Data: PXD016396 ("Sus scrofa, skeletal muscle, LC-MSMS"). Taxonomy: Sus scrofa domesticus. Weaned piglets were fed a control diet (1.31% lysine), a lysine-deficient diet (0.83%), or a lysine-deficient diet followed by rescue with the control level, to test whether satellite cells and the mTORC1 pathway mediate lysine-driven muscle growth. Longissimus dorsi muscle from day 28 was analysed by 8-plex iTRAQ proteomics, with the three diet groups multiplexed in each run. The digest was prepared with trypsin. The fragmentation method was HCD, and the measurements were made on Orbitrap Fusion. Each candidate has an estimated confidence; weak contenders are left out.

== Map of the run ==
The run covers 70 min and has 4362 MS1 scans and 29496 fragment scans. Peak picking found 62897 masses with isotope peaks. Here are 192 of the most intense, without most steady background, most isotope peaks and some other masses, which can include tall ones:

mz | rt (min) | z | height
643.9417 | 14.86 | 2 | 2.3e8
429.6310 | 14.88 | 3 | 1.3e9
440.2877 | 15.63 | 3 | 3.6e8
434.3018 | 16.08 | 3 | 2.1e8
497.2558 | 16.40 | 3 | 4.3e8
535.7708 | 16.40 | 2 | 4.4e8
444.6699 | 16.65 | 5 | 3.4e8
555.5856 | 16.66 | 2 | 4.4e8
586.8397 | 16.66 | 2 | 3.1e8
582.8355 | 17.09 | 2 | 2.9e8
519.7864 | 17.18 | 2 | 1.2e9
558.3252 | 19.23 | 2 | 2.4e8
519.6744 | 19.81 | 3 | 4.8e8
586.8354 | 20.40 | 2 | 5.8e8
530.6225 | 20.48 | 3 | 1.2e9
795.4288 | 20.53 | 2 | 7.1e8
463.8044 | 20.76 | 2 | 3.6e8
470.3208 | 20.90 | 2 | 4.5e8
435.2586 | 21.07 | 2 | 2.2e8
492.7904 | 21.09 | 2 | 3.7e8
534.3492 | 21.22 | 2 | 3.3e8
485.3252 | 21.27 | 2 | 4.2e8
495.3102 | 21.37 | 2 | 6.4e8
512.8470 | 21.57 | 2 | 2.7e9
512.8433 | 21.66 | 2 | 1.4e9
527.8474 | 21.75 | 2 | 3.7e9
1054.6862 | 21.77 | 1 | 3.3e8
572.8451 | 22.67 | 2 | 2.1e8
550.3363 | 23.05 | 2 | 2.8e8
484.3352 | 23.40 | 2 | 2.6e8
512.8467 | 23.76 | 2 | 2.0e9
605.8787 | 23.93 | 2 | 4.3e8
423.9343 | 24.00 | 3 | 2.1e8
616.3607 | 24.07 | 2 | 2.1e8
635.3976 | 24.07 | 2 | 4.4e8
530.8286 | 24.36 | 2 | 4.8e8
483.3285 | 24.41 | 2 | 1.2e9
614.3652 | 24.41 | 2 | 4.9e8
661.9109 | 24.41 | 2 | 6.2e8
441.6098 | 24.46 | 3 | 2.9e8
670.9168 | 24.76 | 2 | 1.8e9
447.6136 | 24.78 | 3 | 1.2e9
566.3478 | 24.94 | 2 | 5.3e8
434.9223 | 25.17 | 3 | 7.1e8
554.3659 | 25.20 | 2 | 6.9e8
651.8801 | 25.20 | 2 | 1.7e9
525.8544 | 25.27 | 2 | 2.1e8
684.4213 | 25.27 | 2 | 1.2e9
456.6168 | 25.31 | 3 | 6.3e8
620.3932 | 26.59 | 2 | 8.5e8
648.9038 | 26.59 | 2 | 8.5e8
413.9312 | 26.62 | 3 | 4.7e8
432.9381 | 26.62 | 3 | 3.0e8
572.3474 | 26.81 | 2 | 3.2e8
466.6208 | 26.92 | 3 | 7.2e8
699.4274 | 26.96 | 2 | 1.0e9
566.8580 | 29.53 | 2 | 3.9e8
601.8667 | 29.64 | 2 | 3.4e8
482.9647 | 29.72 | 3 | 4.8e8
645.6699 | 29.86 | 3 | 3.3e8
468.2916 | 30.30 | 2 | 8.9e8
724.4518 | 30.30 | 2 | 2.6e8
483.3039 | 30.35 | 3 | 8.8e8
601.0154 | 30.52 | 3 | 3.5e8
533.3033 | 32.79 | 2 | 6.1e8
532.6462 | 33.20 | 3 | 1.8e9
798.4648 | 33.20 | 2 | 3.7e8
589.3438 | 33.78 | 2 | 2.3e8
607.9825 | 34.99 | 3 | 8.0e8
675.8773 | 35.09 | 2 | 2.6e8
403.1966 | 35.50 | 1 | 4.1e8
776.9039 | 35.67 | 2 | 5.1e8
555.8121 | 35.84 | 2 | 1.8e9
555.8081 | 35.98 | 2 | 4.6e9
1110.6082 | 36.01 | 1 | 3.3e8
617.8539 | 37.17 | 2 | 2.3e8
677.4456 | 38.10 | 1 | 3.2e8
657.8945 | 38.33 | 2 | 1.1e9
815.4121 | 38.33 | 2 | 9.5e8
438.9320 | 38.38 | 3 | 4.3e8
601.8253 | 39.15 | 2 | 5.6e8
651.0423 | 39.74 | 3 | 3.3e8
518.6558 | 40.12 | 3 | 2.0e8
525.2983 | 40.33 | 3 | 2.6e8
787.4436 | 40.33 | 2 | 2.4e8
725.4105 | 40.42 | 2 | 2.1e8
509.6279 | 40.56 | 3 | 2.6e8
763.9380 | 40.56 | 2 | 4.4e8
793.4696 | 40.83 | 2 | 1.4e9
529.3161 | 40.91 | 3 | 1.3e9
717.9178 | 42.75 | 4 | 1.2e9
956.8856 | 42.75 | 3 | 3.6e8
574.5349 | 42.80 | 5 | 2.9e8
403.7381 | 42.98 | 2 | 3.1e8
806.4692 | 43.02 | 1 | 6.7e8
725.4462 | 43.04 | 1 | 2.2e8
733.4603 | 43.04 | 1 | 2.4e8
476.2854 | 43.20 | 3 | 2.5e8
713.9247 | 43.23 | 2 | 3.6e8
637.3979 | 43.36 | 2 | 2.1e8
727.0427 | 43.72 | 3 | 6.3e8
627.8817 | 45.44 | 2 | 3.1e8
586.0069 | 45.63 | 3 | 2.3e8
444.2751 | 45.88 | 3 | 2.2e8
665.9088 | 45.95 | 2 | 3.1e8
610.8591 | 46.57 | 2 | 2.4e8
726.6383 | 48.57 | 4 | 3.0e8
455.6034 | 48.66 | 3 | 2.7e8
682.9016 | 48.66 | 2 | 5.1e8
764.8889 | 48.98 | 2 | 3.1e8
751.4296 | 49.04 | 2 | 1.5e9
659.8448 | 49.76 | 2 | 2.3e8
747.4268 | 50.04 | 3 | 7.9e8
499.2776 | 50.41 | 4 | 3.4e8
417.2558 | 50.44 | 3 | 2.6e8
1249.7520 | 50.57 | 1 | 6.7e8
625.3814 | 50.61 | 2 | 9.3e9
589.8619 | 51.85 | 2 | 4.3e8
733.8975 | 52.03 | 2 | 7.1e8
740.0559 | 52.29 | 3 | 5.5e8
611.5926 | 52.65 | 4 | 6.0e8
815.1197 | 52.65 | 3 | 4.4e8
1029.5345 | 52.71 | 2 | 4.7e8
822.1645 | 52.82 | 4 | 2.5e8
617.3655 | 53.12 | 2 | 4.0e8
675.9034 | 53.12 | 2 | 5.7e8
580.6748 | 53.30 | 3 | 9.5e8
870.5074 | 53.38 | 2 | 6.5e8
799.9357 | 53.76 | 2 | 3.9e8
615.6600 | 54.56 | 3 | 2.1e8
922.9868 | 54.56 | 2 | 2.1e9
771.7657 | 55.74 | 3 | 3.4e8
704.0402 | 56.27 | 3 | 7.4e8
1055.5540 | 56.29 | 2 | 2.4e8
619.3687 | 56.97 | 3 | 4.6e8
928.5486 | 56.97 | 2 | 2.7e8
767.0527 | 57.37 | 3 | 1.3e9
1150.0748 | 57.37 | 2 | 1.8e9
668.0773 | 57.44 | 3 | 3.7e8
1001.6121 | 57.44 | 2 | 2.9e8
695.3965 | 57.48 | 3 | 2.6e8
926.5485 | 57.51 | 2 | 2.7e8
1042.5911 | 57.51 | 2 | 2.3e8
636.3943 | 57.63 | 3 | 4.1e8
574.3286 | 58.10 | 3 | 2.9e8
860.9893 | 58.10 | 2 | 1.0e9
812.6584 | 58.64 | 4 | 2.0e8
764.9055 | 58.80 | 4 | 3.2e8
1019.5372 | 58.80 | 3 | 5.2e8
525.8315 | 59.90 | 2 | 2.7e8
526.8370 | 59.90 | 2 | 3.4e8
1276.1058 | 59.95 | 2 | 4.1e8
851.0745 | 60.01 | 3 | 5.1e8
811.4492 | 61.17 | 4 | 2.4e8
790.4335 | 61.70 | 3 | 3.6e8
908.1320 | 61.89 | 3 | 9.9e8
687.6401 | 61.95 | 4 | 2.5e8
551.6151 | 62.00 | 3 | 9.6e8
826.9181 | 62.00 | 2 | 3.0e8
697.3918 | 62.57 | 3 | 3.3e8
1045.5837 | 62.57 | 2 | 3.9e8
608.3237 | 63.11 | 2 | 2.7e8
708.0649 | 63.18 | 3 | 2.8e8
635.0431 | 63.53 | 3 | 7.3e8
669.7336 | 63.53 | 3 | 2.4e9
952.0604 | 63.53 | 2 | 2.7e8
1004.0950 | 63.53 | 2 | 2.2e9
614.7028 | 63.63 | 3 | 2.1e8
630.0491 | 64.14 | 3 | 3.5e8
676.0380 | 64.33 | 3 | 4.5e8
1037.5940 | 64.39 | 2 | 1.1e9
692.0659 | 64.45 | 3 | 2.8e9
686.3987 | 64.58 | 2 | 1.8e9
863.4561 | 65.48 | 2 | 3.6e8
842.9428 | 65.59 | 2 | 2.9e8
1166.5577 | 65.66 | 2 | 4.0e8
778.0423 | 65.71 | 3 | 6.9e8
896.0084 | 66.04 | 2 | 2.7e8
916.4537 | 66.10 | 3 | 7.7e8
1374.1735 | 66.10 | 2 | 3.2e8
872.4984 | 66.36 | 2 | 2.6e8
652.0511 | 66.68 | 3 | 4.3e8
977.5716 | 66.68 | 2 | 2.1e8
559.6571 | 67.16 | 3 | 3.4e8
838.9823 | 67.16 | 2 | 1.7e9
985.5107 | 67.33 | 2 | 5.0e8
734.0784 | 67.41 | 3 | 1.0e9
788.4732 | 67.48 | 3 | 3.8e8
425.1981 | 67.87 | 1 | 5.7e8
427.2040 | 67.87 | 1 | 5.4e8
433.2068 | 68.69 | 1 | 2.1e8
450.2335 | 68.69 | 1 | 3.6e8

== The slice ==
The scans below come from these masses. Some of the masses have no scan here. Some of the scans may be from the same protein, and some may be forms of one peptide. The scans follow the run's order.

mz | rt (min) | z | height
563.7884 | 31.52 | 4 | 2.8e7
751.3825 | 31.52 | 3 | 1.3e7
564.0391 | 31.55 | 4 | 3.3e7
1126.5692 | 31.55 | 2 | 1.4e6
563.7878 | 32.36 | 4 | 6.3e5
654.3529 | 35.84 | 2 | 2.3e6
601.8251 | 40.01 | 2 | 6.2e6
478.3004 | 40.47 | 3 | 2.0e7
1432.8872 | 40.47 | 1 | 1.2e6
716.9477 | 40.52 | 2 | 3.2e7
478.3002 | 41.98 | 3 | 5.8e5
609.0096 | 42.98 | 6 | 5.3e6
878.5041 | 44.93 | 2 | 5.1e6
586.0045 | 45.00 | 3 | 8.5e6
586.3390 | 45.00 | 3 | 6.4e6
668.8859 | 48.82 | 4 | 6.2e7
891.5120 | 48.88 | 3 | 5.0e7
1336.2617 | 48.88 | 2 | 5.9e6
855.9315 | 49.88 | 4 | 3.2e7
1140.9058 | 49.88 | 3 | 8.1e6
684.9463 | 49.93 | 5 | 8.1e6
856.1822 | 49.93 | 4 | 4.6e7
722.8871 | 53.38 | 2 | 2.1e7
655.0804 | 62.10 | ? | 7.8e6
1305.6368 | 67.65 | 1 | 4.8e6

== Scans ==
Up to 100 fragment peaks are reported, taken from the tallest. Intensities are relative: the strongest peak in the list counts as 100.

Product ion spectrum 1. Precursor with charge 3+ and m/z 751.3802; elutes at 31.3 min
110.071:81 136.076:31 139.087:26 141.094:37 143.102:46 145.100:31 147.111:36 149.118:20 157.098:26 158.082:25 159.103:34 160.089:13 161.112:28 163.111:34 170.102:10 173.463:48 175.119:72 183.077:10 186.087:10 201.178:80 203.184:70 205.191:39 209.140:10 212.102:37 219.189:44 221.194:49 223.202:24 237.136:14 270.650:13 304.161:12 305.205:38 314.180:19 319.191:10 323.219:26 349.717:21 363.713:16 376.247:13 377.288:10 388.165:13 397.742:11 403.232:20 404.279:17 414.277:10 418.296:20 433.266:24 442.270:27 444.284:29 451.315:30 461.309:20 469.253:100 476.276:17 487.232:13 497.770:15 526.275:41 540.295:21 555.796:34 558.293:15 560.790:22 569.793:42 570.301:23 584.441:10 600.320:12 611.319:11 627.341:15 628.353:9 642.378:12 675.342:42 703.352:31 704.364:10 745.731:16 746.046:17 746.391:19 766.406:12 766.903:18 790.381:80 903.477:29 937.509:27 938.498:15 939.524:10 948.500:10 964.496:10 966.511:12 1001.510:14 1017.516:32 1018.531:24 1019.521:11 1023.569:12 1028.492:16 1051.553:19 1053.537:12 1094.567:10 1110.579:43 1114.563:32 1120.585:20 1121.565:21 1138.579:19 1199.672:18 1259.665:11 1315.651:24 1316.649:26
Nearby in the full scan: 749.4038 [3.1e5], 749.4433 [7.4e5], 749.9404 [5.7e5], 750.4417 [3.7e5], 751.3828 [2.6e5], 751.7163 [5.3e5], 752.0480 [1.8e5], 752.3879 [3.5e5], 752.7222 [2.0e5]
Possible sequences: {"(+304.21)-RPTYDGGSPNLSYHVER": "very high"}
Source protein: Titin (A0A480SN35)
Fragment assignments: 110.071 -> immonium H, 136.076 -> immonium Y, 175.119 -> y1, 270.650 -> y4^2+, 304.161 -> y2, 388.165 -> int(SYH), 403.232 -> y3, 461.309 -> b1, 469.253 -> b5^2+, 487.232 -> int(SYHV), 497.770 -> b6^2+, 526.275 -> b7^2+, 540.295 -> y4, 560.790 -> b8-18^2+, 569.793 -> b8^2+, 642.378 -> b3-17, 675.342 -> b10^2+, 703.352 -> y5, 766.406 -> b12-18^2+, 766.903 -> b12-18^2+ iso1, 790.381 -> y6, 903.477 -> y7, 937.509 -> b5, 1017.516 -> y8, 1051.553 -> b7, 1110.579 -> a8, 1114.563 -> y9, 1120.585 -> b8-18, 1121.565 -> b8-17, 1138.579 -> b8, 1315.651 -> y12, 1316.649 -> y12 iso1

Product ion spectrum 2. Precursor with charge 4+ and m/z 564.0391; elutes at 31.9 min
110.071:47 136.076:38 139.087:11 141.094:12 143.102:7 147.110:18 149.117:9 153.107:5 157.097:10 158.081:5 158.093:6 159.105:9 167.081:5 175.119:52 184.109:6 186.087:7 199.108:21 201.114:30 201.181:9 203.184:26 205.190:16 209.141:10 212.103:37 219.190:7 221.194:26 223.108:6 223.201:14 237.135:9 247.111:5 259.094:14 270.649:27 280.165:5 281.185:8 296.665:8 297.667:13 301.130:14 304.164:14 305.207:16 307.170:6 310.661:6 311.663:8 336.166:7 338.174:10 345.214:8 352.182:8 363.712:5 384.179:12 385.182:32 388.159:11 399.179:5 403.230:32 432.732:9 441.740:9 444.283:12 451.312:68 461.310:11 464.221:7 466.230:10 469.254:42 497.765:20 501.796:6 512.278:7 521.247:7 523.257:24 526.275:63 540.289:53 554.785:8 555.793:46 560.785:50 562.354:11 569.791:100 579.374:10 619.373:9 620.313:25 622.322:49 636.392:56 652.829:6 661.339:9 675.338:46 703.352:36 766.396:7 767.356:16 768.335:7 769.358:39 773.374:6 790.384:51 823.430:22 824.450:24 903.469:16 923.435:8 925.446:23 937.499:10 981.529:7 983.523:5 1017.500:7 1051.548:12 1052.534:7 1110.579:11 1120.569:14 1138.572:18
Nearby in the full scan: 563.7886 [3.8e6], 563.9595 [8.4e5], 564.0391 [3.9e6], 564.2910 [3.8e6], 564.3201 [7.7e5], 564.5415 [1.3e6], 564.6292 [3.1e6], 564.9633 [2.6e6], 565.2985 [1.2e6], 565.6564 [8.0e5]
Possible sequences: {"(+304.21)-RPTYDGGSPNLSYHVER with an M+1 precursor": "very high"}
Source protein: Titin (A0A480SN35)
Fragment assignments: 110.071 -> immonium H, 136.076 -> immonium Y, 158.093 -> y1-17, 175.119 -> y1, 184.109 -> int(PN-28), 199.108 -> int(PT), 209.141 -> int(HV-28), 212.103 -> int(PN), 237.135 -> int(HV), 270.649 -> y4^2+, 301.130 -> int(YH), 304.164 -> y2, 352.182 -> y5^2+, 388.159 -> int(SYH), 403.230 -> y3, 461.310 -> b1, 469.254 -> b5^2+, 497.765 -> b6^2+, 523.257 -> y4-17, 526.275 -> b7^2+, 540.289 -> y4, 560.785 -> b8-18^2+, 569.791 -> b8^2+, 675.338 -> b10^2+, 703.352 -> y5, 766.396 -> b12-18^2+, 790.384 -> y6, 903.469 -> y7, 925.446 -> b14^2+, 937.499 -> b5, 1017.500 -> y8, 1051.548 -> b7, 1110.579 -> a8, 1120.569 -> b8-18, 1138.572 -> b8

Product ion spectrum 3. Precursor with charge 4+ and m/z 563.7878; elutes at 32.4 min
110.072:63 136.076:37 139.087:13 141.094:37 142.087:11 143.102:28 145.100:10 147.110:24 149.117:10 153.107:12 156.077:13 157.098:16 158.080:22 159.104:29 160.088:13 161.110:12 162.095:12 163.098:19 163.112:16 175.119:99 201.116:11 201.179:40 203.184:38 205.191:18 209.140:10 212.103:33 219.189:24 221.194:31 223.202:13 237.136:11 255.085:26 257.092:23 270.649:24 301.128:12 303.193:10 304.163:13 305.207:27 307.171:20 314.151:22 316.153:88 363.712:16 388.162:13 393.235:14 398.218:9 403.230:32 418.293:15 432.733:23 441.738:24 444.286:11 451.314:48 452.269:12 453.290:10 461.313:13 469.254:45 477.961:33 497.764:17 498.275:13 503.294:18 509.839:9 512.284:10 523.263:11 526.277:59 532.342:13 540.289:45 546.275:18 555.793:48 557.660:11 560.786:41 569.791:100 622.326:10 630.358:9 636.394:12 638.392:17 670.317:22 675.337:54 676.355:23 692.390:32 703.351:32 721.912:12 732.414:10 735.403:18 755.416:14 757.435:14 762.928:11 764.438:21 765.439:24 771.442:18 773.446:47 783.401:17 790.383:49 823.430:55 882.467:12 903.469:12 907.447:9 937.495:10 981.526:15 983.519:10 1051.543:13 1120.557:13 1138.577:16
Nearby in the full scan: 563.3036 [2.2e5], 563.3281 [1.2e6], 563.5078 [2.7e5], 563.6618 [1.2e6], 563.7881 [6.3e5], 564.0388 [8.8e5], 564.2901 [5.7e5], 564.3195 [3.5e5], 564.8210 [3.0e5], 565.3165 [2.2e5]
The same neutral mass as scan 1, in a different charge state. Shared peaks include scan 1's y1, y2, y3, y4, y4^2+, y5, y6 and y7.
Possible sequences: {"(+304.21)-RPTYDGGSPNLSYHVER": "very high"}
Source protein: Titin (A0A480SN35)
Fragment assignments: 110.072 -> immonium H, 136.076 -> immonium Y, 175.119 -> y1, 270.649 -> y4^2+, 304.163 -> y2, 388.162 -> int(SYH), 403.230 -> y3, 461.313 -> b1, 469.254 -> b5^2+, 497.764 -> b6^2+, 523.263 -> y4-17, 526.277 -> b7^2+, 540.289 -> y4, 560.786 -> b8-18^2+, 569.791 -> b8^2+, 675.337 -> b10^2+, 703.351 -> y5, 790.383 -> y6, 903.469 -> y7, 937.495 -> b5, 1051.543 -> b7, 1120.557 -> b8-18, 1138.577 -> b8

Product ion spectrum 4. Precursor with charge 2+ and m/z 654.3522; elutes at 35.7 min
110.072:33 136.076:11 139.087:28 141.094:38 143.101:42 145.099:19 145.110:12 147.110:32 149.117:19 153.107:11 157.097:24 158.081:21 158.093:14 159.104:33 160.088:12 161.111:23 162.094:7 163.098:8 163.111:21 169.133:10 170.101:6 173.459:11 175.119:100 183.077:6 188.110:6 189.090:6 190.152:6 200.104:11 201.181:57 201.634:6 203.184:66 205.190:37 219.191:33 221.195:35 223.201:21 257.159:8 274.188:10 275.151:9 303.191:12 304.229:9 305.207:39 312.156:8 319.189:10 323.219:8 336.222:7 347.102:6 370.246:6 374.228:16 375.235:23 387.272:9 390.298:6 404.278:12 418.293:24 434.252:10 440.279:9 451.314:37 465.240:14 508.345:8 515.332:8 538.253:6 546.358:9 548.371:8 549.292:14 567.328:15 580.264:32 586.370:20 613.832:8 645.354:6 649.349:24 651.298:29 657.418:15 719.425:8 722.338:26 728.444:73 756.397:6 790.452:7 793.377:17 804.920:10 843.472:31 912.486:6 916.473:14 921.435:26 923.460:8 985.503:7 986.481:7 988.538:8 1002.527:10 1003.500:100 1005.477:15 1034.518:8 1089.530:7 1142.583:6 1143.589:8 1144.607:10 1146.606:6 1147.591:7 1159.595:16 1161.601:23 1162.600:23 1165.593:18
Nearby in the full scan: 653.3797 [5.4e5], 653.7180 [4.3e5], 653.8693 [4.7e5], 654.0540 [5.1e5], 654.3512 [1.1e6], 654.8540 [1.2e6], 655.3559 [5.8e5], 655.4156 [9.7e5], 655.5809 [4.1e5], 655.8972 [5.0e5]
Possible sequences: {"(+304.21)-C(+57.02)N(+0.98)AAAQLVR": "very high"}
Source protein: Titin (A0A480SN35)
Fragment assignments: 158.093 -> y1-17, 175.119 -> y1, 257.159 -> y2-17, 274.188 -> y2, 370.246 -> y3-17, 387.272 -> y3, 465.240 -> b1, 515.332 -> y4, 580.264 -> b2, 586.370 -> y5, 645.354 -> prec-18^2+, 651.298 -> b3, 722.338 -> b4, 728.444 -> y7, 793.377 -> b5, 843.472 -> y8, 921.435 -> b6, 1034.518 -> b7

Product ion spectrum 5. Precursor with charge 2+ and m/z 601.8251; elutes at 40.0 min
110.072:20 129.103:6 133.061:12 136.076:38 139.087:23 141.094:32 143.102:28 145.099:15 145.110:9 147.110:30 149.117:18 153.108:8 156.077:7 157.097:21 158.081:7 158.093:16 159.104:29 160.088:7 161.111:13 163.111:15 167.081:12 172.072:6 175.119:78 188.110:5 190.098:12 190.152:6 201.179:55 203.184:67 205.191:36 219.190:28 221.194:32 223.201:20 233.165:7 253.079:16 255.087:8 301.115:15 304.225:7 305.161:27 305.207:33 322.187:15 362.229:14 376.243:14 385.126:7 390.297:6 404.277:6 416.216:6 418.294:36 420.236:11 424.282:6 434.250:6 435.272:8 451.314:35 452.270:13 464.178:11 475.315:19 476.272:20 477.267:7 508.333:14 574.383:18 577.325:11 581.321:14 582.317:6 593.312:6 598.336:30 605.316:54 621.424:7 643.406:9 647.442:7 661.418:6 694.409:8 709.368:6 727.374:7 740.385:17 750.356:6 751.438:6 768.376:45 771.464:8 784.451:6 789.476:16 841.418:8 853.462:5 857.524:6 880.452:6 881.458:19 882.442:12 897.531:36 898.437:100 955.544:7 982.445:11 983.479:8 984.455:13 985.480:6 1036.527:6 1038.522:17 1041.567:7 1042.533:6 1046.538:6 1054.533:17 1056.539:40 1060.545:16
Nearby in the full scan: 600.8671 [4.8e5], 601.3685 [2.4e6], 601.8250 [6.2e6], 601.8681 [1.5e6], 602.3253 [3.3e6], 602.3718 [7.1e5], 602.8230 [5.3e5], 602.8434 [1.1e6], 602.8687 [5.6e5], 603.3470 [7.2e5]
Possible sequences: {"(+304.21)-GNEYIFR": "low", "(+304.21)-GNEYLFR": "low"}
The sequence fits with Ile and with Leu.
Source protein: Titin (A0A480SN35)
Fragment assignments for the first candidate: 136.076 -> immonium Y, 158.093 -> y1-17, 175.119 -> y1, 305.161 -> y2-17, 322.187 -> y2, 362.229 -> b1, 435.272 -> y3, 476.272 -> b2, 577.325 -> a3, 593.312 -> prec-17^2+, 598.336 -> y4, 605.316 -> b3, 709.368 -> y5-18, 727.374 -> y5, 740.385 -> a4, 768.376 -> b4, 841.418 -> y6, 853.462 -> a5, 881.458 -> b5

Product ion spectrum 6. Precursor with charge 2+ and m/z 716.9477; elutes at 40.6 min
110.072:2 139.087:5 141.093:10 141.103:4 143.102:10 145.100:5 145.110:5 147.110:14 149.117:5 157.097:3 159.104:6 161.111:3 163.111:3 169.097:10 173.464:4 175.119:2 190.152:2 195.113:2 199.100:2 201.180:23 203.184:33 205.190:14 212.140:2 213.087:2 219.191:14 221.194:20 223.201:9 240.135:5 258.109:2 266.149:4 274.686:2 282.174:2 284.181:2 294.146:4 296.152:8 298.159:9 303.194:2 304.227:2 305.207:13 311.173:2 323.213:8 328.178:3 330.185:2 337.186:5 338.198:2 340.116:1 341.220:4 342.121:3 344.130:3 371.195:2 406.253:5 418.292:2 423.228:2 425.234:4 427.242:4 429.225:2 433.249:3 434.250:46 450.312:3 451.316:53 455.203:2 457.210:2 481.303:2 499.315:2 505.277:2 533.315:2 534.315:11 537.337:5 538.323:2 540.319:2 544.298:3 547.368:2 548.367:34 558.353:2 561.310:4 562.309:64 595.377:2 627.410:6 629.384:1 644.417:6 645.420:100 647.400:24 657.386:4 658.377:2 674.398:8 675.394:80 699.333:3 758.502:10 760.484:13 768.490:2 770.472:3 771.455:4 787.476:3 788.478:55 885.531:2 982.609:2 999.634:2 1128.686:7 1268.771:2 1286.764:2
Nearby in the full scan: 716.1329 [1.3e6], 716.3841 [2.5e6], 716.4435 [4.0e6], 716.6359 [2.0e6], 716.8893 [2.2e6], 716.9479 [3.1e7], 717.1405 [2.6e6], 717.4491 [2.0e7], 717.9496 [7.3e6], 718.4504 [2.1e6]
Possible sequences: {"(+304.21)-EQLLPPK(+304.21)": "very high"}
Source protein: Titin (A0A480SN35)
Fragment assignments: 195.113 -> int(PP), 406.253 -> a1, 434.250 -> b1, 451.316 -> y1, 534.315 -> a2, 544.298 -> b2-18, 548.367 -> y2, 562.309 -> b2, 627.410 -> y3-18, 645.420 -> y3, 647.400 -> a3, 657.386 -> b3-18, 675.394 -> b3, 758.502 -> y4, 760.484 -> a4, 770.472 -> b4-18, 771.455 -> b4-17, 788.478 -> b4, 885.531 -> b5, 982.609 -> y6-17, 999.634 -> y6

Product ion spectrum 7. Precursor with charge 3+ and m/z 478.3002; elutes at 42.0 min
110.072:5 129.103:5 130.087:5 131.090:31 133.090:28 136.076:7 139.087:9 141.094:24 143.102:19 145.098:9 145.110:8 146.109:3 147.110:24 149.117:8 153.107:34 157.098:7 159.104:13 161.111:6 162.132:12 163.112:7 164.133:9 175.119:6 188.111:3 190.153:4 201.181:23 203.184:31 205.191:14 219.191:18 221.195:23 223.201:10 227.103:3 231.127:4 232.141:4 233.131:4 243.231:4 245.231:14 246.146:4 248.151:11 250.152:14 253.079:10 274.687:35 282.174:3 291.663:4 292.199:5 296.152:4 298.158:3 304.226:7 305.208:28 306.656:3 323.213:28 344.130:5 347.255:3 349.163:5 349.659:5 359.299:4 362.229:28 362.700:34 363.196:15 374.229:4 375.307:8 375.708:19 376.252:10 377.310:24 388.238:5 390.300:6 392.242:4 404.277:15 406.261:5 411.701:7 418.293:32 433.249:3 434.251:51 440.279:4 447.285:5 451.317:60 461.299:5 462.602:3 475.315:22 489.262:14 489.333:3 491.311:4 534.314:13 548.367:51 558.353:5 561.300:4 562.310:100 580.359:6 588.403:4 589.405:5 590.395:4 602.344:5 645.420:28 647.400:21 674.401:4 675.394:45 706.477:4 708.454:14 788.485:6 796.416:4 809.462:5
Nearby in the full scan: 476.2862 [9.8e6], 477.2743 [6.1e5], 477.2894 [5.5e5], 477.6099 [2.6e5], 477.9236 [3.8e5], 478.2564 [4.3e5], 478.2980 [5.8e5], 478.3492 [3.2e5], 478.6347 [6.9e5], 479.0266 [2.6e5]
The same neutral mass as scan 6, in a different charge state. The peaks in common include that scan's b1, b2, b3, y1, y2 and y3.
Possible sequences: {"(+304.21)-EQLLPPK(+304.21)": "high"}
Source protein: Titin (A0A480SN35)
Fragment assignments: 274.687 -> y2^2+, 323.213 -> y3^2+, 406.261 -> a1, 434.251 -> b1, 451.317 -> y1, 534.314 -> a2, 548.367 -> y2, 562.310 -> b2, 645.420 -> y3, 647.400 -> a3, 675.394 -> b3

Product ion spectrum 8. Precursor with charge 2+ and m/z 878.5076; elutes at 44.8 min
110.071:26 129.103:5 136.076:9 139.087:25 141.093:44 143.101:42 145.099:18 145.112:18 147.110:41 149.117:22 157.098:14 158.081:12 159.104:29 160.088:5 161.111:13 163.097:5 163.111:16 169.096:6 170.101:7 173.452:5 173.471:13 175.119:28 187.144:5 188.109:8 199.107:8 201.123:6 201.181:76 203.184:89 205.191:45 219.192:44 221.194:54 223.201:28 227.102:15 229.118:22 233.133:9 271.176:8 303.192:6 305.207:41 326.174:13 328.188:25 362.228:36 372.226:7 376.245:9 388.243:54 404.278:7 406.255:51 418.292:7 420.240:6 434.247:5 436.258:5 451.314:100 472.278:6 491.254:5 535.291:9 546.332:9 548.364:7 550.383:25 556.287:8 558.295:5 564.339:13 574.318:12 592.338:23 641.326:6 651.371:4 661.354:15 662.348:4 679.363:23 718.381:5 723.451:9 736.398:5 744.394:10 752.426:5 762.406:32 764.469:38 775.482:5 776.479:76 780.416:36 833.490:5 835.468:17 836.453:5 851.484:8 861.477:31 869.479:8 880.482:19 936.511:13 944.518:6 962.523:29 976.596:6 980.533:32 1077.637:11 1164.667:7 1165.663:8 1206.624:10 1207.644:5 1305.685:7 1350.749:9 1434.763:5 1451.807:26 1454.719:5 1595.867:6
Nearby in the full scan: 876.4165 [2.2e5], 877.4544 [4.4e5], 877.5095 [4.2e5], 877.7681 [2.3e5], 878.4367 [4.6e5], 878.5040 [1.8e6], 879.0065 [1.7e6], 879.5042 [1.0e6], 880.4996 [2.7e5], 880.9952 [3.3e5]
Possible sequences: {"(+304.21)-TWSTVTPEVK(+304.21)": "very high"}
Source protein: Titin (A0A480SN35)
Fragment assignments: 406.255 -> b1, 451.314 -> y1, 550.383 -> y2, 564.339 -> a2, 574.318 -> b2-18, 592.338 -> b2, 651.371 -> a3, 661.354 -> b3-18, 679.363 -> b3, 762.406 -> b4-18, 776.479 -> y4, 780.416 -> b4, 861.477 -> b5-18, 962.523 -> b6-18, 976.596 -> y6, 980.533 -> b6, 1077.637 -> y7, 1164.667 -> y8, 1165.663 -> y8 iso1, 1206.624 -> b8, 1305.685 -> b9, 1350.749 -> y9

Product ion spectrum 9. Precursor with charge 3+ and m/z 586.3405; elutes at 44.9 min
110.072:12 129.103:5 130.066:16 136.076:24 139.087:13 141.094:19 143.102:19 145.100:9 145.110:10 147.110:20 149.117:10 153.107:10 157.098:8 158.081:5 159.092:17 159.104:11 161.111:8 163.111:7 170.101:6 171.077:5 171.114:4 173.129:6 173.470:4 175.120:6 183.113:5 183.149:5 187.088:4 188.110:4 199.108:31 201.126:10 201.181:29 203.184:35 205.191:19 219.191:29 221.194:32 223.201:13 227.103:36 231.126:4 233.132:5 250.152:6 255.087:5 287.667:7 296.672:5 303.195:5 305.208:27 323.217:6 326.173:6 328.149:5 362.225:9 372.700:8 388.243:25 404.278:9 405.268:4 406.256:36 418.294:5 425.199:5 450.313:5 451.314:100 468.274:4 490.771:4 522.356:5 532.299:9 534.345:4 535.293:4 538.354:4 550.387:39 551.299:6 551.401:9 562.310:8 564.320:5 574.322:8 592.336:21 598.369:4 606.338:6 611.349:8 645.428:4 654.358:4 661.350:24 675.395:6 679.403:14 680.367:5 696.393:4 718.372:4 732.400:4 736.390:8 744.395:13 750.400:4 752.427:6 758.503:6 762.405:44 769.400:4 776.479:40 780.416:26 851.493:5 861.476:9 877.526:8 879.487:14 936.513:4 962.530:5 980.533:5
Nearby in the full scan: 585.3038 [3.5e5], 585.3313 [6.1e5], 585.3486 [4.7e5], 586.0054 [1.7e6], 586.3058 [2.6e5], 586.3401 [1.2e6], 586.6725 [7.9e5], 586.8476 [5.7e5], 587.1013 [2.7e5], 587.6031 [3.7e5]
Possible sequences: {"(+304.21)-TWSTVTPEVK(+304.21) with an M+1 precursor": "very high"}
Source protein: Titin (A0A480SN35)
Fragment assignments: 159.092 -> immonium W, 328.149 -> int(TPE), 406.256 -> b1, 451.314 -> y1, 550.387 -> y2, 574.322 -> b2-18, 592.336 -> b2, 661.350 -> b3-18, 762.405 -> b4-18, 776.479 -> y4, 780.416 -> b4, 851.493 -> a5, 861.476 -> b5-18, 877.526 -> y5, 879.487 -> b5, 962.530 -> b6-18, 980.533 -> b6

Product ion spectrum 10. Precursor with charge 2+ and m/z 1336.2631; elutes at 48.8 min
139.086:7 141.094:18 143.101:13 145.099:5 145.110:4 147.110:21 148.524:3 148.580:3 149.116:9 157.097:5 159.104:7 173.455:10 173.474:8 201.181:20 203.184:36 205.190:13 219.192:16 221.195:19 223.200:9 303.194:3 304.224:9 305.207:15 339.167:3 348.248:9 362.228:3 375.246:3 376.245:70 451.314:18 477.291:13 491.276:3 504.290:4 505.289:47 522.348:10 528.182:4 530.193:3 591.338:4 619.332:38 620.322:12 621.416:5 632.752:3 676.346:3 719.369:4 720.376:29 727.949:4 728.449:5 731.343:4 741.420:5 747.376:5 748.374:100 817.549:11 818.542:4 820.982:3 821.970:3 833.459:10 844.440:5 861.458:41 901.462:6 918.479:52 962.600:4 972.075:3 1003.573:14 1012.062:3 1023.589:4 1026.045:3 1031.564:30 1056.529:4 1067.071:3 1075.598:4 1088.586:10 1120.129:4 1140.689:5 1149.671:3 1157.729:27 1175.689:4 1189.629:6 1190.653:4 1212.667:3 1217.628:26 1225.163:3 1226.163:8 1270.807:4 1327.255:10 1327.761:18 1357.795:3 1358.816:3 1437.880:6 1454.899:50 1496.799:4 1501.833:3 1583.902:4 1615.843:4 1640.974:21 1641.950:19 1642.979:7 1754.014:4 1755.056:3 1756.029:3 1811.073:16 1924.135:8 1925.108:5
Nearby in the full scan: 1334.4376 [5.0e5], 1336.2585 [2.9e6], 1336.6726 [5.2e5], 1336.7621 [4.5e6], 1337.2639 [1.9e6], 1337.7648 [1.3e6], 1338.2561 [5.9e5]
Possible sequences: {"(+304.21)-AENEIGIGEPSLPSRPVVAK(+304.21)": "very high"}
Source protein: Titin (A0A480SN35)
Fragment assignments: 348.248 -> a1, 376.245 -> b1, 451.314 -> y1, 477.291 -> a2, 505.289 -> b2, 522.348 -> y2, 591.338 -> a3, 619.332 -> b3, 621.416 -> y3, 720.376 -> a4, 727.949 -> y11^2+, 728.449 -> y11^2+ iso1, 731.343 -> b4-17, 748.374 -> b4, 817.549 -> y5, 820.982 -> y13^2+, 833.459 -> a5, 844.440 -> b5-17, 861.458 -> b5, 901.462 -> b6-17, 918.479 -> b6, 1003.573 -> a7, 1026.045 -> b17^2+, 1031.564 -> b7, 1067.071 -> b18-17^2+, 1075.598 -> b18^2+, 1088.586 -> b8, 1140.689 -> y8-17, 1157.729 -> y8, 1189.629 -> a9, 1217.628 -> b9, 1270.807 -> y9, 1327.255 -> prec-18^2+, 1327.761 -> prec-17^2+, 1437.880 -> y11-17, 1454.899 -> y11, 1496.799 -> b12-18, 1583.902 -> y12, 1640.974 -> y13, 1754.014 -> y14, 1811.073 -> y15, 1924.135 -> y16

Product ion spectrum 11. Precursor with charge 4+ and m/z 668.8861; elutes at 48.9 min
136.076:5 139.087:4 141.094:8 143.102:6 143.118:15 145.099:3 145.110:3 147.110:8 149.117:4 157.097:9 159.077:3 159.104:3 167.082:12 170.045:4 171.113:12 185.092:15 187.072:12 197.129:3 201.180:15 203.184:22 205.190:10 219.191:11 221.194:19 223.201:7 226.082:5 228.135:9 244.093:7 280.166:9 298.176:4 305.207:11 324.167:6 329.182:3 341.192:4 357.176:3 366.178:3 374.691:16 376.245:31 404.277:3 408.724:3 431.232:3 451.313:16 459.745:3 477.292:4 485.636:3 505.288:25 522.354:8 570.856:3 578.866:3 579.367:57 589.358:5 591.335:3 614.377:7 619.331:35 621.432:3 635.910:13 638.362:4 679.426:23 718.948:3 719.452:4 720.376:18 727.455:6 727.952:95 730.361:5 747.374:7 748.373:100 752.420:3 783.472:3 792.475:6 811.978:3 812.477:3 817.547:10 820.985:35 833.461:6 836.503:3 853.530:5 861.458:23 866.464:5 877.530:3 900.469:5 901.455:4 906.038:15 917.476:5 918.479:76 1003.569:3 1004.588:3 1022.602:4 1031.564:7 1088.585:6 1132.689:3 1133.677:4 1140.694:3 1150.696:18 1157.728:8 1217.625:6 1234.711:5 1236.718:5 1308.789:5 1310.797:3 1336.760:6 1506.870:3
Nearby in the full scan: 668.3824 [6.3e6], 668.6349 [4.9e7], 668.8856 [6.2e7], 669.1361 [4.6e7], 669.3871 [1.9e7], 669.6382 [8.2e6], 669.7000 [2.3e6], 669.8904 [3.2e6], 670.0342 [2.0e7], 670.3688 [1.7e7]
Possible sequences: {"(+304.21)-AENEIGIGEPSLPSRPVVAK(+304.21) with an M+1 precursor": "very high"}
Source protein: Titin (A0A480SN35)
Fragment assignments: 143.118 -> int(IG-28), 157.097 -> int(PS-28), 159.077 -> int(GE-28), 167.082 -> int(PS-18), 171.113 -> int(IG), 185.092 -> int(PS), 187.072 -> int(GE), 197.129 -> int(PV), 226.082 -> int(EN-18), 228.135 -> int(GIG), 244.093 -> int(EN), 280.166 -> int(PSL-18), 298.176 -> int(PSL), 341.192 -> int(PSR), 357.176 -> int(NEI), 376.245 -> b1, 451.313 -> y1, 477.292 -> a2, 485.636 -> y11^3+, 505.288 -> b2, 522.354 -> y2, 570.856 -> y8-17^2+, 579.367 -> y8^2+, 591.335 -> a3, 619.331 -> b3, 635.910 -> y9^2+, 638.362 -> int(PSLPSR), 679.426 -> y10^2+, 718.948 -> y11-18^2+, 719.452 -> y11-18^2+ iso1, 720.376 -> a4, 727.952 -> y11^2+, 730.361 -> b4-18, 748.373 -> b4, 783.472 -> y12-18^2+, 792.475 -> y12^2+, 811.978 -> y13-18^2+, 812.477 -> y13-17^2+, 817.547 -> y5, 820.985 -> y13^2+, 833.461 -> a5, 861.458 -> b5, 877.530 -> y14^2+, 900.469 -> b6-18, 901.455 -> b6-17, 906.038 -> y15^2+, 918.479 -> b6, 1003.569 -> a7, 1031.564 -> b7, 1088.585 -> b8, 1140.694 -> y8-17, 1157.728 -> y8, 1217.625 -> b9

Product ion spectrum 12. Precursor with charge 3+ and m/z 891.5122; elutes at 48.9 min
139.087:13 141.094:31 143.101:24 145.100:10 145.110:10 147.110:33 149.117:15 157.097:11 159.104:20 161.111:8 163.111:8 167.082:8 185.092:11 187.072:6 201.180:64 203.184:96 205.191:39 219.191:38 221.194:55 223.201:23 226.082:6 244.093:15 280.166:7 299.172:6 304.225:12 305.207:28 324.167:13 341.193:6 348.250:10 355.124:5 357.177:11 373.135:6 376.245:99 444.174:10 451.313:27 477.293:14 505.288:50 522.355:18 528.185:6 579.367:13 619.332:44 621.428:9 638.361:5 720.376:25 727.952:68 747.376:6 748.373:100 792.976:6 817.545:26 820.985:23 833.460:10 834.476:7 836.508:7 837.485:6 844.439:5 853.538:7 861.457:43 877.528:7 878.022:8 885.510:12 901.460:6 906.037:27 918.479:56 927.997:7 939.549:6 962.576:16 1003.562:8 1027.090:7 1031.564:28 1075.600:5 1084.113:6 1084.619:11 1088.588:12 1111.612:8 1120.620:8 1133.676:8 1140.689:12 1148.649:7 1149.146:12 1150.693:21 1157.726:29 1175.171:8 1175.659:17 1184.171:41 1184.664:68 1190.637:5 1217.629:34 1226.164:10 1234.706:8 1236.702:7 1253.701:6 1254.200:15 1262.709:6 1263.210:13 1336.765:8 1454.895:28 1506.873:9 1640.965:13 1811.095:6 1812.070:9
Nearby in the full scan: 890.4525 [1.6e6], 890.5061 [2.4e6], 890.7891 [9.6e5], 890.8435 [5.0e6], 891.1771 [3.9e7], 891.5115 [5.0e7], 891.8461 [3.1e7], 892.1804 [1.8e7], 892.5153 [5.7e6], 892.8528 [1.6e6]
Possible sequences: {"(+304.21)-AENEIGIGEPSLPSRPVVAK(+304.21) with an M+1 precursor": "very high"}
Source protein: Titin (A0A480SN35)
Fragment assignments: 157.097 -> int(PS-28), 167.082 -> int(PS-18), 185.092 -> int(PS), 187.072 -> int(GE), 226.082 -> int(EN-18), 244.093 -> int(EN), 341.193 -> int(PSR), 348.250 -> a1, 355.124 -> int(ENE-18), 357.177 -> int(NEI), 373.135 -> int(ENE), 376.245 -> b1, 451.313 -> y1, 477.293 -> a2, 505.288 -> b2, 522.355 -> y2, 579.367 -> y8^2+, 619.332 -> b3, 621.428 -> y3, 638.361 -> int(PSLPSR), 720.376 -> a4, 727.952 -> y11^2+, 748.373 -> b4, 817.545 -> y5, 820.985 -> y13^2+, 833.460 -> a5, 844.439 -> b5-17, 861.457 -> b5, 877.528 -> y14^2+, 878.022 -> y14^2+ iso1, 885.510 -> prec-17^3+, 901.460 -> b6-17, 906.037 -> y15^2+, 918.479 -> b6, 927.997 -> b15^2+, 962.576 -> y16^2+, 1027.090 -> y17^2+, 1031.564 -> b7, 1075.600 -> b18^2+, 1084.113 -> y18^2+, 1084.619 -> y18^2+ iso1, 1088.588 -> b8, 1140.689 -> y8-17, 1148.649 -> y19^2+, 1149.146 -> y19^2+ iso1, 1157.726 -> y8, 1217.629 -> b9, 1454.895 -> y11, 1640.965 -> y13, 1811.095 -> y15

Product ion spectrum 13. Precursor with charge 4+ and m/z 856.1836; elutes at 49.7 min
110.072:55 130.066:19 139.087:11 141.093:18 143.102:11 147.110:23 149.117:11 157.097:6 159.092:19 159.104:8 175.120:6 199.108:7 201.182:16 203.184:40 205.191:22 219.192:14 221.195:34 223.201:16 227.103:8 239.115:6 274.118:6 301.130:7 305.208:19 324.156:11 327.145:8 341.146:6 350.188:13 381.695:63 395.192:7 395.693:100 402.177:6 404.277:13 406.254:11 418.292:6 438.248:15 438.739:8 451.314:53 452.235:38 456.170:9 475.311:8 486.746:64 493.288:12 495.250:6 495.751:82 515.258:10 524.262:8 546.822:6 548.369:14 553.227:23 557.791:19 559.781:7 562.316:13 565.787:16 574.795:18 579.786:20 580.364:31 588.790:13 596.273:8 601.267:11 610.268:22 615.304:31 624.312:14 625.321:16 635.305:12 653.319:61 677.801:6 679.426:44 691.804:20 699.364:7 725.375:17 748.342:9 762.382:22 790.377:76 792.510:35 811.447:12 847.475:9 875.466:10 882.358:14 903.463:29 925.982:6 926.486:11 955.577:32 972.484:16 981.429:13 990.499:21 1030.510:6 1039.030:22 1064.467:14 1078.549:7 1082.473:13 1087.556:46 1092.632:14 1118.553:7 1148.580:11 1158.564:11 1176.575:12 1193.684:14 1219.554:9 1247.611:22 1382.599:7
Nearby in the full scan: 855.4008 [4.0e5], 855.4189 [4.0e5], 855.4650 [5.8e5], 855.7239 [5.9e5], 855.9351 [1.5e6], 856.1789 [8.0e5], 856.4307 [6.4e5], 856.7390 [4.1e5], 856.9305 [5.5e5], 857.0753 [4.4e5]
Possible sequences: {"(+304.21)-TSC(+57.02)HISWAPPENDGGSQVTHYIVEK(+304.21) with an M+1 precursor": "very high"}
Source protein: Titin (A0A480SN35)
Fragment assignments: 110.072 -> immonium H, 159.092 -> immonium W, 199.108 -> int(PE-28), 227.103 -> int(PE), 239.115 -> int(TH), 274.118 -> int(SW), 301.130 -> int(HY), 324.156 -> int(PPE), 341.146 -> int(PEN), 395.192 -> int(APPE), 395.693 -> b4^2+, 402.177 -> int(THY), 406.254 -> b1, 451.314 -> y1, 452.235 -> b5^2+, 456.170 -> int(PEND), 486.746 -> b6-18^2+, 493.288 -> b2, 495.751 -> b6^2+, 515.258 -> int(THYI), 524.262 -> int(HISW), 546.822 -> y6^2+, 553.227 -> int(PPEND), 579.786 -> b7-18^2+, 580.364 -> y2, 588.790 -> b7^2+, 615.304 -> b8-18^2+, 624.312 -> b8^2+, 625.321 -> a3, 635.305 -> b3-18, 653.319 -> b3, 679.426 -> y3, 725.375 -> y17^3+, 762.382 -> a4, 790.377 -> b4, 792.510 -> y4, 811.447 -> y12^2+, 875.466 -> a5, 903.463 -> b5, 925.982 -> y14^2+, 926.486 -> y14^2+ iso1, 955.577 -> y5, 972.484 -> b6-18, 990.499 -> b6, 1030.510 -> y16-17^2+, 1039.030 -> y16^2+, 1078.549 -> y17-18^2+, 1087.556 -> y17^2+, 1092.632 -> y6, 1148.580 -> a7, 1158.564 -> b7-18, 1176.575 -> b7, 1193.684 -> y7, 1247.611 -> b8

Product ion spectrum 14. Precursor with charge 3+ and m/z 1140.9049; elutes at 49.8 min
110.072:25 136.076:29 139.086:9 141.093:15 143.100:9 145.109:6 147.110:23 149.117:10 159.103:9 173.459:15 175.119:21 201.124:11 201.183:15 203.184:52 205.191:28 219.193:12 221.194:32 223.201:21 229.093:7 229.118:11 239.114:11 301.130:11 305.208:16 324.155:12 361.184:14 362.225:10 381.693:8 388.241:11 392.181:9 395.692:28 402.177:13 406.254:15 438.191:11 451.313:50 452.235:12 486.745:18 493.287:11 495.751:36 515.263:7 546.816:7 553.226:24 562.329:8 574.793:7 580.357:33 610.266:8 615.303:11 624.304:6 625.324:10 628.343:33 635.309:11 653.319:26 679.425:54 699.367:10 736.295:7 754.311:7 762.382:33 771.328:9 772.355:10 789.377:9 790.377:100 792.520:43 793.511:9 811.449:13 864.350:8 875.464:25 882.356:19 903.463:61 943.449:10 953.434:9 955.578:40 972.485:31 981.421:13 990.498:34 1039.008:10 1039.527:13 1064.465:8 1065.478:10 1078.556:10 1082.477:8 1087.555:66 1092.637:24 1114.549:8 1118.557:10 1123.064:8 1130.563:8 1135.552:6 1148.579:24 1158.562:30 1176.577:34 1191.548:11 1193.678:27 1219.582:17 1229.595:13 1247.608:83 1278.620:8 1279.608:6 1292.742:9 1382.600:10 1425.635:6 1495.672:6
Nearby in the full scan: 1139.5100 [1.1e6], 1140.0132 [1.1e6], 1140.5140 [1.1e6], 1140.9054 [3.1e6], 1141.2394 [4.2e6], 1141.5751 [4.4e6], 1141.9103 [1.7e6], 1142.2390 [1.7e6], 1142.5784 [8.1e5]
Possible sequences: {"(+304.21)-TSC(+57.02)HISWAPPENDGGSQVTHYIVEK(+304.21)": "very high"}
Source protein: Titin (A0A480SN35)
Fragment assignments: 110.072 -> immonium H, 136.076 -> immonium Y, 201.124 -> int(IS), 229.118 -> int(VE), 239.114 -> int(TH), 301.130 -> int(HY), 305.208 -> intact tag, 324.155 -> int(PPE), 388.241 -> y4-17^2+, 395.692 -> b4^2+, 402.177 -> int(THY), 406.254 -> b1, 451.313 -> y1, 452.235 -> b5^2+, 486.745 -> b6-18^2+, 493.287 -> b2, 495.751 -> b6^2+, 515.263 -> int(THYI), 546.816 -> y6^2+, 553.226 -> int(PPEND), 580.357 -> y2, 615.303 -> b8-18^2+, 624.304 -> b8^2+, 625.324 -> a3, 635.309 -> b3-18, 653.319 -> b3, 679.425 -> y3, 762.382 -> a4, 772.355 -> b4-18, 790.377 -> b4, 792.520 -> y4, 811.449 -> y12^2+, 875.464 -> a5, 903.463 -> b5, 955.578 -> y5, 972.485 -> b6-18, 990.498 -> b6, 1039.008 -> y16^2+, 1078.556 -> y17-18^2+, 1087.555 -> y17^2+, 1092.637 -> y6, 1114.549 -> y18-17^2+, 1123.064 -> y18^2+, 1148.579 -> a7, 1158.562 -> b7-18, 1176.577 -> b7, 1193.678 -> y7, 1229.595 -> b8-18, 1247.608 -> b8, 1292.742 -> y8

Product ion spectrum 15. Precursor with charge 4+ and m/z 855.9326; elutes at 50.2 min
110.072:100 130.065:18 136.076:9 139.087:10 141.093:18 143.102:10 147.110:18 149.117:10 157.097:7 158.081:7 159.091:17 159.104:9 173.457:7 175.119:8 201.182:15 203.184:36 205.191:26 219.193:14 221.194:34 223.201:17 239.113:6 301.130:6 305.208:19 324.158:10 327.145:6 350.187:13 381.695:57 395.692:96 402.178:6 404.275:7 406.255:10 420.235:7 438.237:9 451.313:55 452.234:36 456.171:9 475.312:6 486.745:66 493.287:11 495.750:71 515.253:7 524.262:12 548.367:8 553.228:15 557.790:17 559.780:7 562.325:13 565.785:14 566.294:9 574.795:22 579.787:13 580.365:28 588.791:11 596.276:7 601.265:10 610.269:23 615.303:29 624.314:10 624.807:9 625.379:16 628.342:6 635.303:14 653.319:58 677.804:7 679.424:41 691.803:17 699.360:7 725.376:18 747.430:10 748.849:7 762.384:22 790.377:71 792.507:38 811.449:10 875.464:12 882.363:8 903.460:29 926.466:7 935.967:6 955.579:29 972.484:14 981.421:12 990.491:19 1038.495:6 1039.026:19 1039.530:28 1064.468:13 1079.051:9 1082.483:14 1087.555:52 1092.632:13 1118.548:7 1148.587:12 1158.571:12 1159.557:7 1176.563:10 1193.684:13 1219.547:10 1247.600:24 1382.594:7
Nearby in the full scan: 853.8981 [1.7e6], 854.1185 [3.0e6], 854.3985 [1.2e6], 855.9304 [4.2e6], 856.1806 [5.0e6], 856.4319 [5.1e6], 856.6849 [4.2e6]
The same neutral mass as scan 14, at another charge and at about the same time. The peaks in common include that scan's y3, y4, y5, y6, y7, y12^2+, y16^2+ and y17^2+.
Possible sequences: {"(+304.21)-TSC(+57.02)HISWAPPENDGGSQVTHYIVEK(+304.21)": "very high"}
Source protein: Titin (A0A480SN35)
Fragment assignments: 110.072 -> immonium H, 136.076 -> immonium Y, 159.091 -> immonium W, 239.113 -> int(TH), 301.130 -> int(HY), 395.692 -> b4^2+, 402.178 -> int(THY), 406.255 -> b1, 451.313 -> y1, 452.234 -> b5^2+, 456.171 -> int(PEND), 486.745 -> b6-18^2+, 493.287 -> b2, 495.750 -> b6^2+, 524.262 -> int(HISW), 579.787 -> b7-18^2+, 580.365 -> y2, 588.791 -> b7^2+, 615.303 -> b8-18^2+, 624.314 -> b8^2+, 635.303 -> b3-18, 653.319 -> b3, 679.424 -> y3, 725.376 -> y17^3+, 762.384 -> a4, 790.377 -> b4, 792.507 -> y4, 811.449 -> y12^2+, 875.464 -> a5, 903.460 -> b5, 955.579 -> y5, 972.484 -> b6-18, 990.491 -> b6, 1039.026 -> y16^2+, 1039.530 -> y16^2+ iso1, 1079.051 -> y17-17^2+, 1087.555 -> y17^2+, 1092.632 -> y6, 1158.571 -> b7-18, 1176.563 -> b7, 1193.684 -> y7, 1247.600 -> b8

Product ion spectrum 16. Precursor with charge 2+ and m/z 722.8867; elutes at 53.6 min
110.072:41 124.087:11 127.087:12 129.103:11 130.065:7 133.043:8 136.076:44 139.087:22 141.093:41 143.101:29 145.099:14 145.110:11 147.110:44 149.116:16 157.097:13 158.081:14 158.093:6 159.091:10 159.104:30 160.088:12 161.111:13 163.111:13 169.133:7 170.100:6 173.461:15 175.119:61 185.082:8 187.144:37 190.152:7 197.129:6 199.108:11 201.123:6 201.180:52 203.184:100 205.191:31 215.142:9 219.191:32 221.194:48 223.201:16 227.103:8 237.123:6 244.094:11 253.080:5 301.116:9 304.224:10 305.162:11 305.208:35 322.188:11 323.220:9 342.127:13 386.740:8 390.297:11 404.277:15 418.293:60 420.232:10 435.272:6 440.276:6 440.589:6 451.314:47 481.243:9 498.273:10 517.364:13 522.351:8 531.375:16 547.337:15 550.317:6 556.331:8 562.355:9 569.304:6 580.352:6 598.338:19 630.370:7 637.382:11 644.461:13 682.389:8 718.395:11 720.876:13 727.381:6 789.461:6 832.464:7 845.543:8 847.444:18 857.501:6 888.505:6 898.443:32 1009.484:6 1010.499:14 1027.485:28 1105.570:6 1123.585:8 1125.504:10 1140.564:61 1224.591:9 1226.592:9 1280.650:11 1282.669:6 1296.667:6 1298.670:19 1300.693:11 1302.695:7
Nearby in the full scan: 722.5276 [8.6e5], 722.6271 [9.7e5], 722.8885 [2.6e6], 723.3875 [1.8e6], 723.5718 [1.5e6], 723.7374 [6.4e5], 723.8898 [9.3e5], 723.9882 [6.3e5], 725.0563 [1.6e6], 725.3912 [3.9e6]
Possible sequences: {"(+304.21)-IEGNEYIFR": "low", "(+304.21)-LEGNEYIFR": "low"}
The sequence fits with Ile and with Leu.
Source protein: Titin (A0A480SN35)
Fragment assignments for the first candidate: 136.076 -> immonium Y, 158.093 -> y1-17, 175.119 -> y1, 301.116 -> int(EGN), 305.162 -> y2-17, 322.188 -> y2, 390.297 -> a1, 418.293 -> b1, 435.272 -> y3, 547.337 -> b2, 598.338 -> y4, 718.395 -> b4, 727.381 -> y5, 847.444 -> b5, 898.443 -> y7, 1009.484 -> y8-18, 1010.499 -> b6, 1027.485 -> y8, 1105.570 -> b7-18, 1123.585 -> b7

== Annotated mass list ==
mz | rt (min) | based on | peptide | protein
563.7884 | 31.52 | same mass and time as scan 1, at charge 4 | (+304.21)-RPTYDGGSPNLSYHVER | Titin (A0A480SN35)
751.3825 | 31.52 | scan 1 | (+304.21)-RPTYDGGSPNLSYHVER | Titin (A0A480SN35)
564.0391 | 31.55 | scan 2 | (+304.21)-RPTYDGGSPNLSYHVER with an M+1 precursor | Titin (A0A480SN35)
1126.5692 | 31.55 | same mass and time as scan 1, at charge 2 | (+304.21)-RPTYDGGSPNLSYHVER | Titin (A0A480SN35)
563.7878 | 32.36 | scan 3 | (+304.21)-RPTYDGGSPNLSYHVER | Titin (A0A480SN35)
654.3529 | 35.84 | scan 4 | (+304.21)-C(+57.02)N(+0.98)AAAQLVR | Titin (A0A480SN35)
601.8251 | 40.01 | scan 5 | (+304.21)-GNEYIFR (I or L uncertain) | Titin (A0A480SN35)
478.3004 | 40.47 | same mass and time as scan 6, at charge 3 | (+304.21)-EQLLPPK(+304.21) | Titin (A0A480SN35)
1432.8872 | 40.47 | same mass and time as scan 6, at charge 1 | (+304.21)-EQLLPPK(+304.21) | Titin (A0A480SN35)
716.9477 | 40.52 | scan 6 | (+304.21)-EQLLPPK(+304.21) | Titin (A0A480SN35)
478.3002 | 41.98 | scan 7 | (+304.21)-EQLLPPK(+304.21) | Titin (A0A480SN35)
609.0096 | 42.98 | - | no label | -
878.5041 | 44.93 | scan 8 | (+304.21)-TWSTVTPEVK(+304.21) | Titin (A0A480SN35)
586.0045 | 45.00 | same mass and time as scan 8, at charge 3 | (+304.21)-TWSTVTPEVK(+304.21) | Titin (A0A480SN35)
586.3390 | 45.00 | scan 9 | (+304.21)-TWSTVTPEVK(+304.21) with an M+1 precursor | Titin (A0A480SN35)
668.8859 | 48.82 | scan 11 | (+304.21)-AENEIGIGEPSLPSRPVVAK(+304.21) with an M+1 precursor | Titin (A0A480SN35)
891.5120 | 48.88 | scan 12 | (+304.21)-AENEIGIGEPSLPSRPVVAK(+304.21) with an M+1 precursor | Titin (A0A480SN35)
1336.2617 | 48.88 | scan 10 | (+304.21)-AENEIGIGEPSLPSRPVVAK(+304.21) | Titin (A0A480SN35)
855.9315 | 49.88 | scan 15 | (+304.21)-TSC(+57.02)HISWAPPENDGGSQVTHYIVEK(+304.21) | Titin (A0A480SN35)
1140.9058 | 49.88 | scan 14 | (+304.21)-TSC(+57.02)HISWAPPENDGGSQVTHYIVEK(+304.21) | Titin (A0A480SN35)
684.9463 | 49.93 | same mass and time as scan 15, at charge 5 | (+304.21)-TSC(+57.02)HISWAPPENDGGSQVTHYIVEK(+304.21) | Titin (A0A480SN35)
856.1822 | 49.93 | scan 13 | (+304.21)-TSC(+57.02)HISWAPPENDGGSQVTHYIVEK(+304.21) with an M+1 precursor | Titin (A0A480SN35)
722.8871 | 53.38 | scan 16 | (+304.21)-IEGNEYIFR (I or L uncertain) | Titin (A0A480SN35)
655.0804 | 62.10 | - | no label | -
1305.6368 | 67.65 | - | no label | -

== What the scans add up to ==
- Scans 1, 2, 3, 4, 5, 6, 7, 8, 9, 10, 11, 12, 13, 14, 15 and 16: 8 peptides of Titin (A0A480SN35). These scans cover residues 12898-12914, 13136-13144, 13247-13266, 13326-13334, 13488-13512, 13519-13528 and 13670-13676 of its 28113 residues.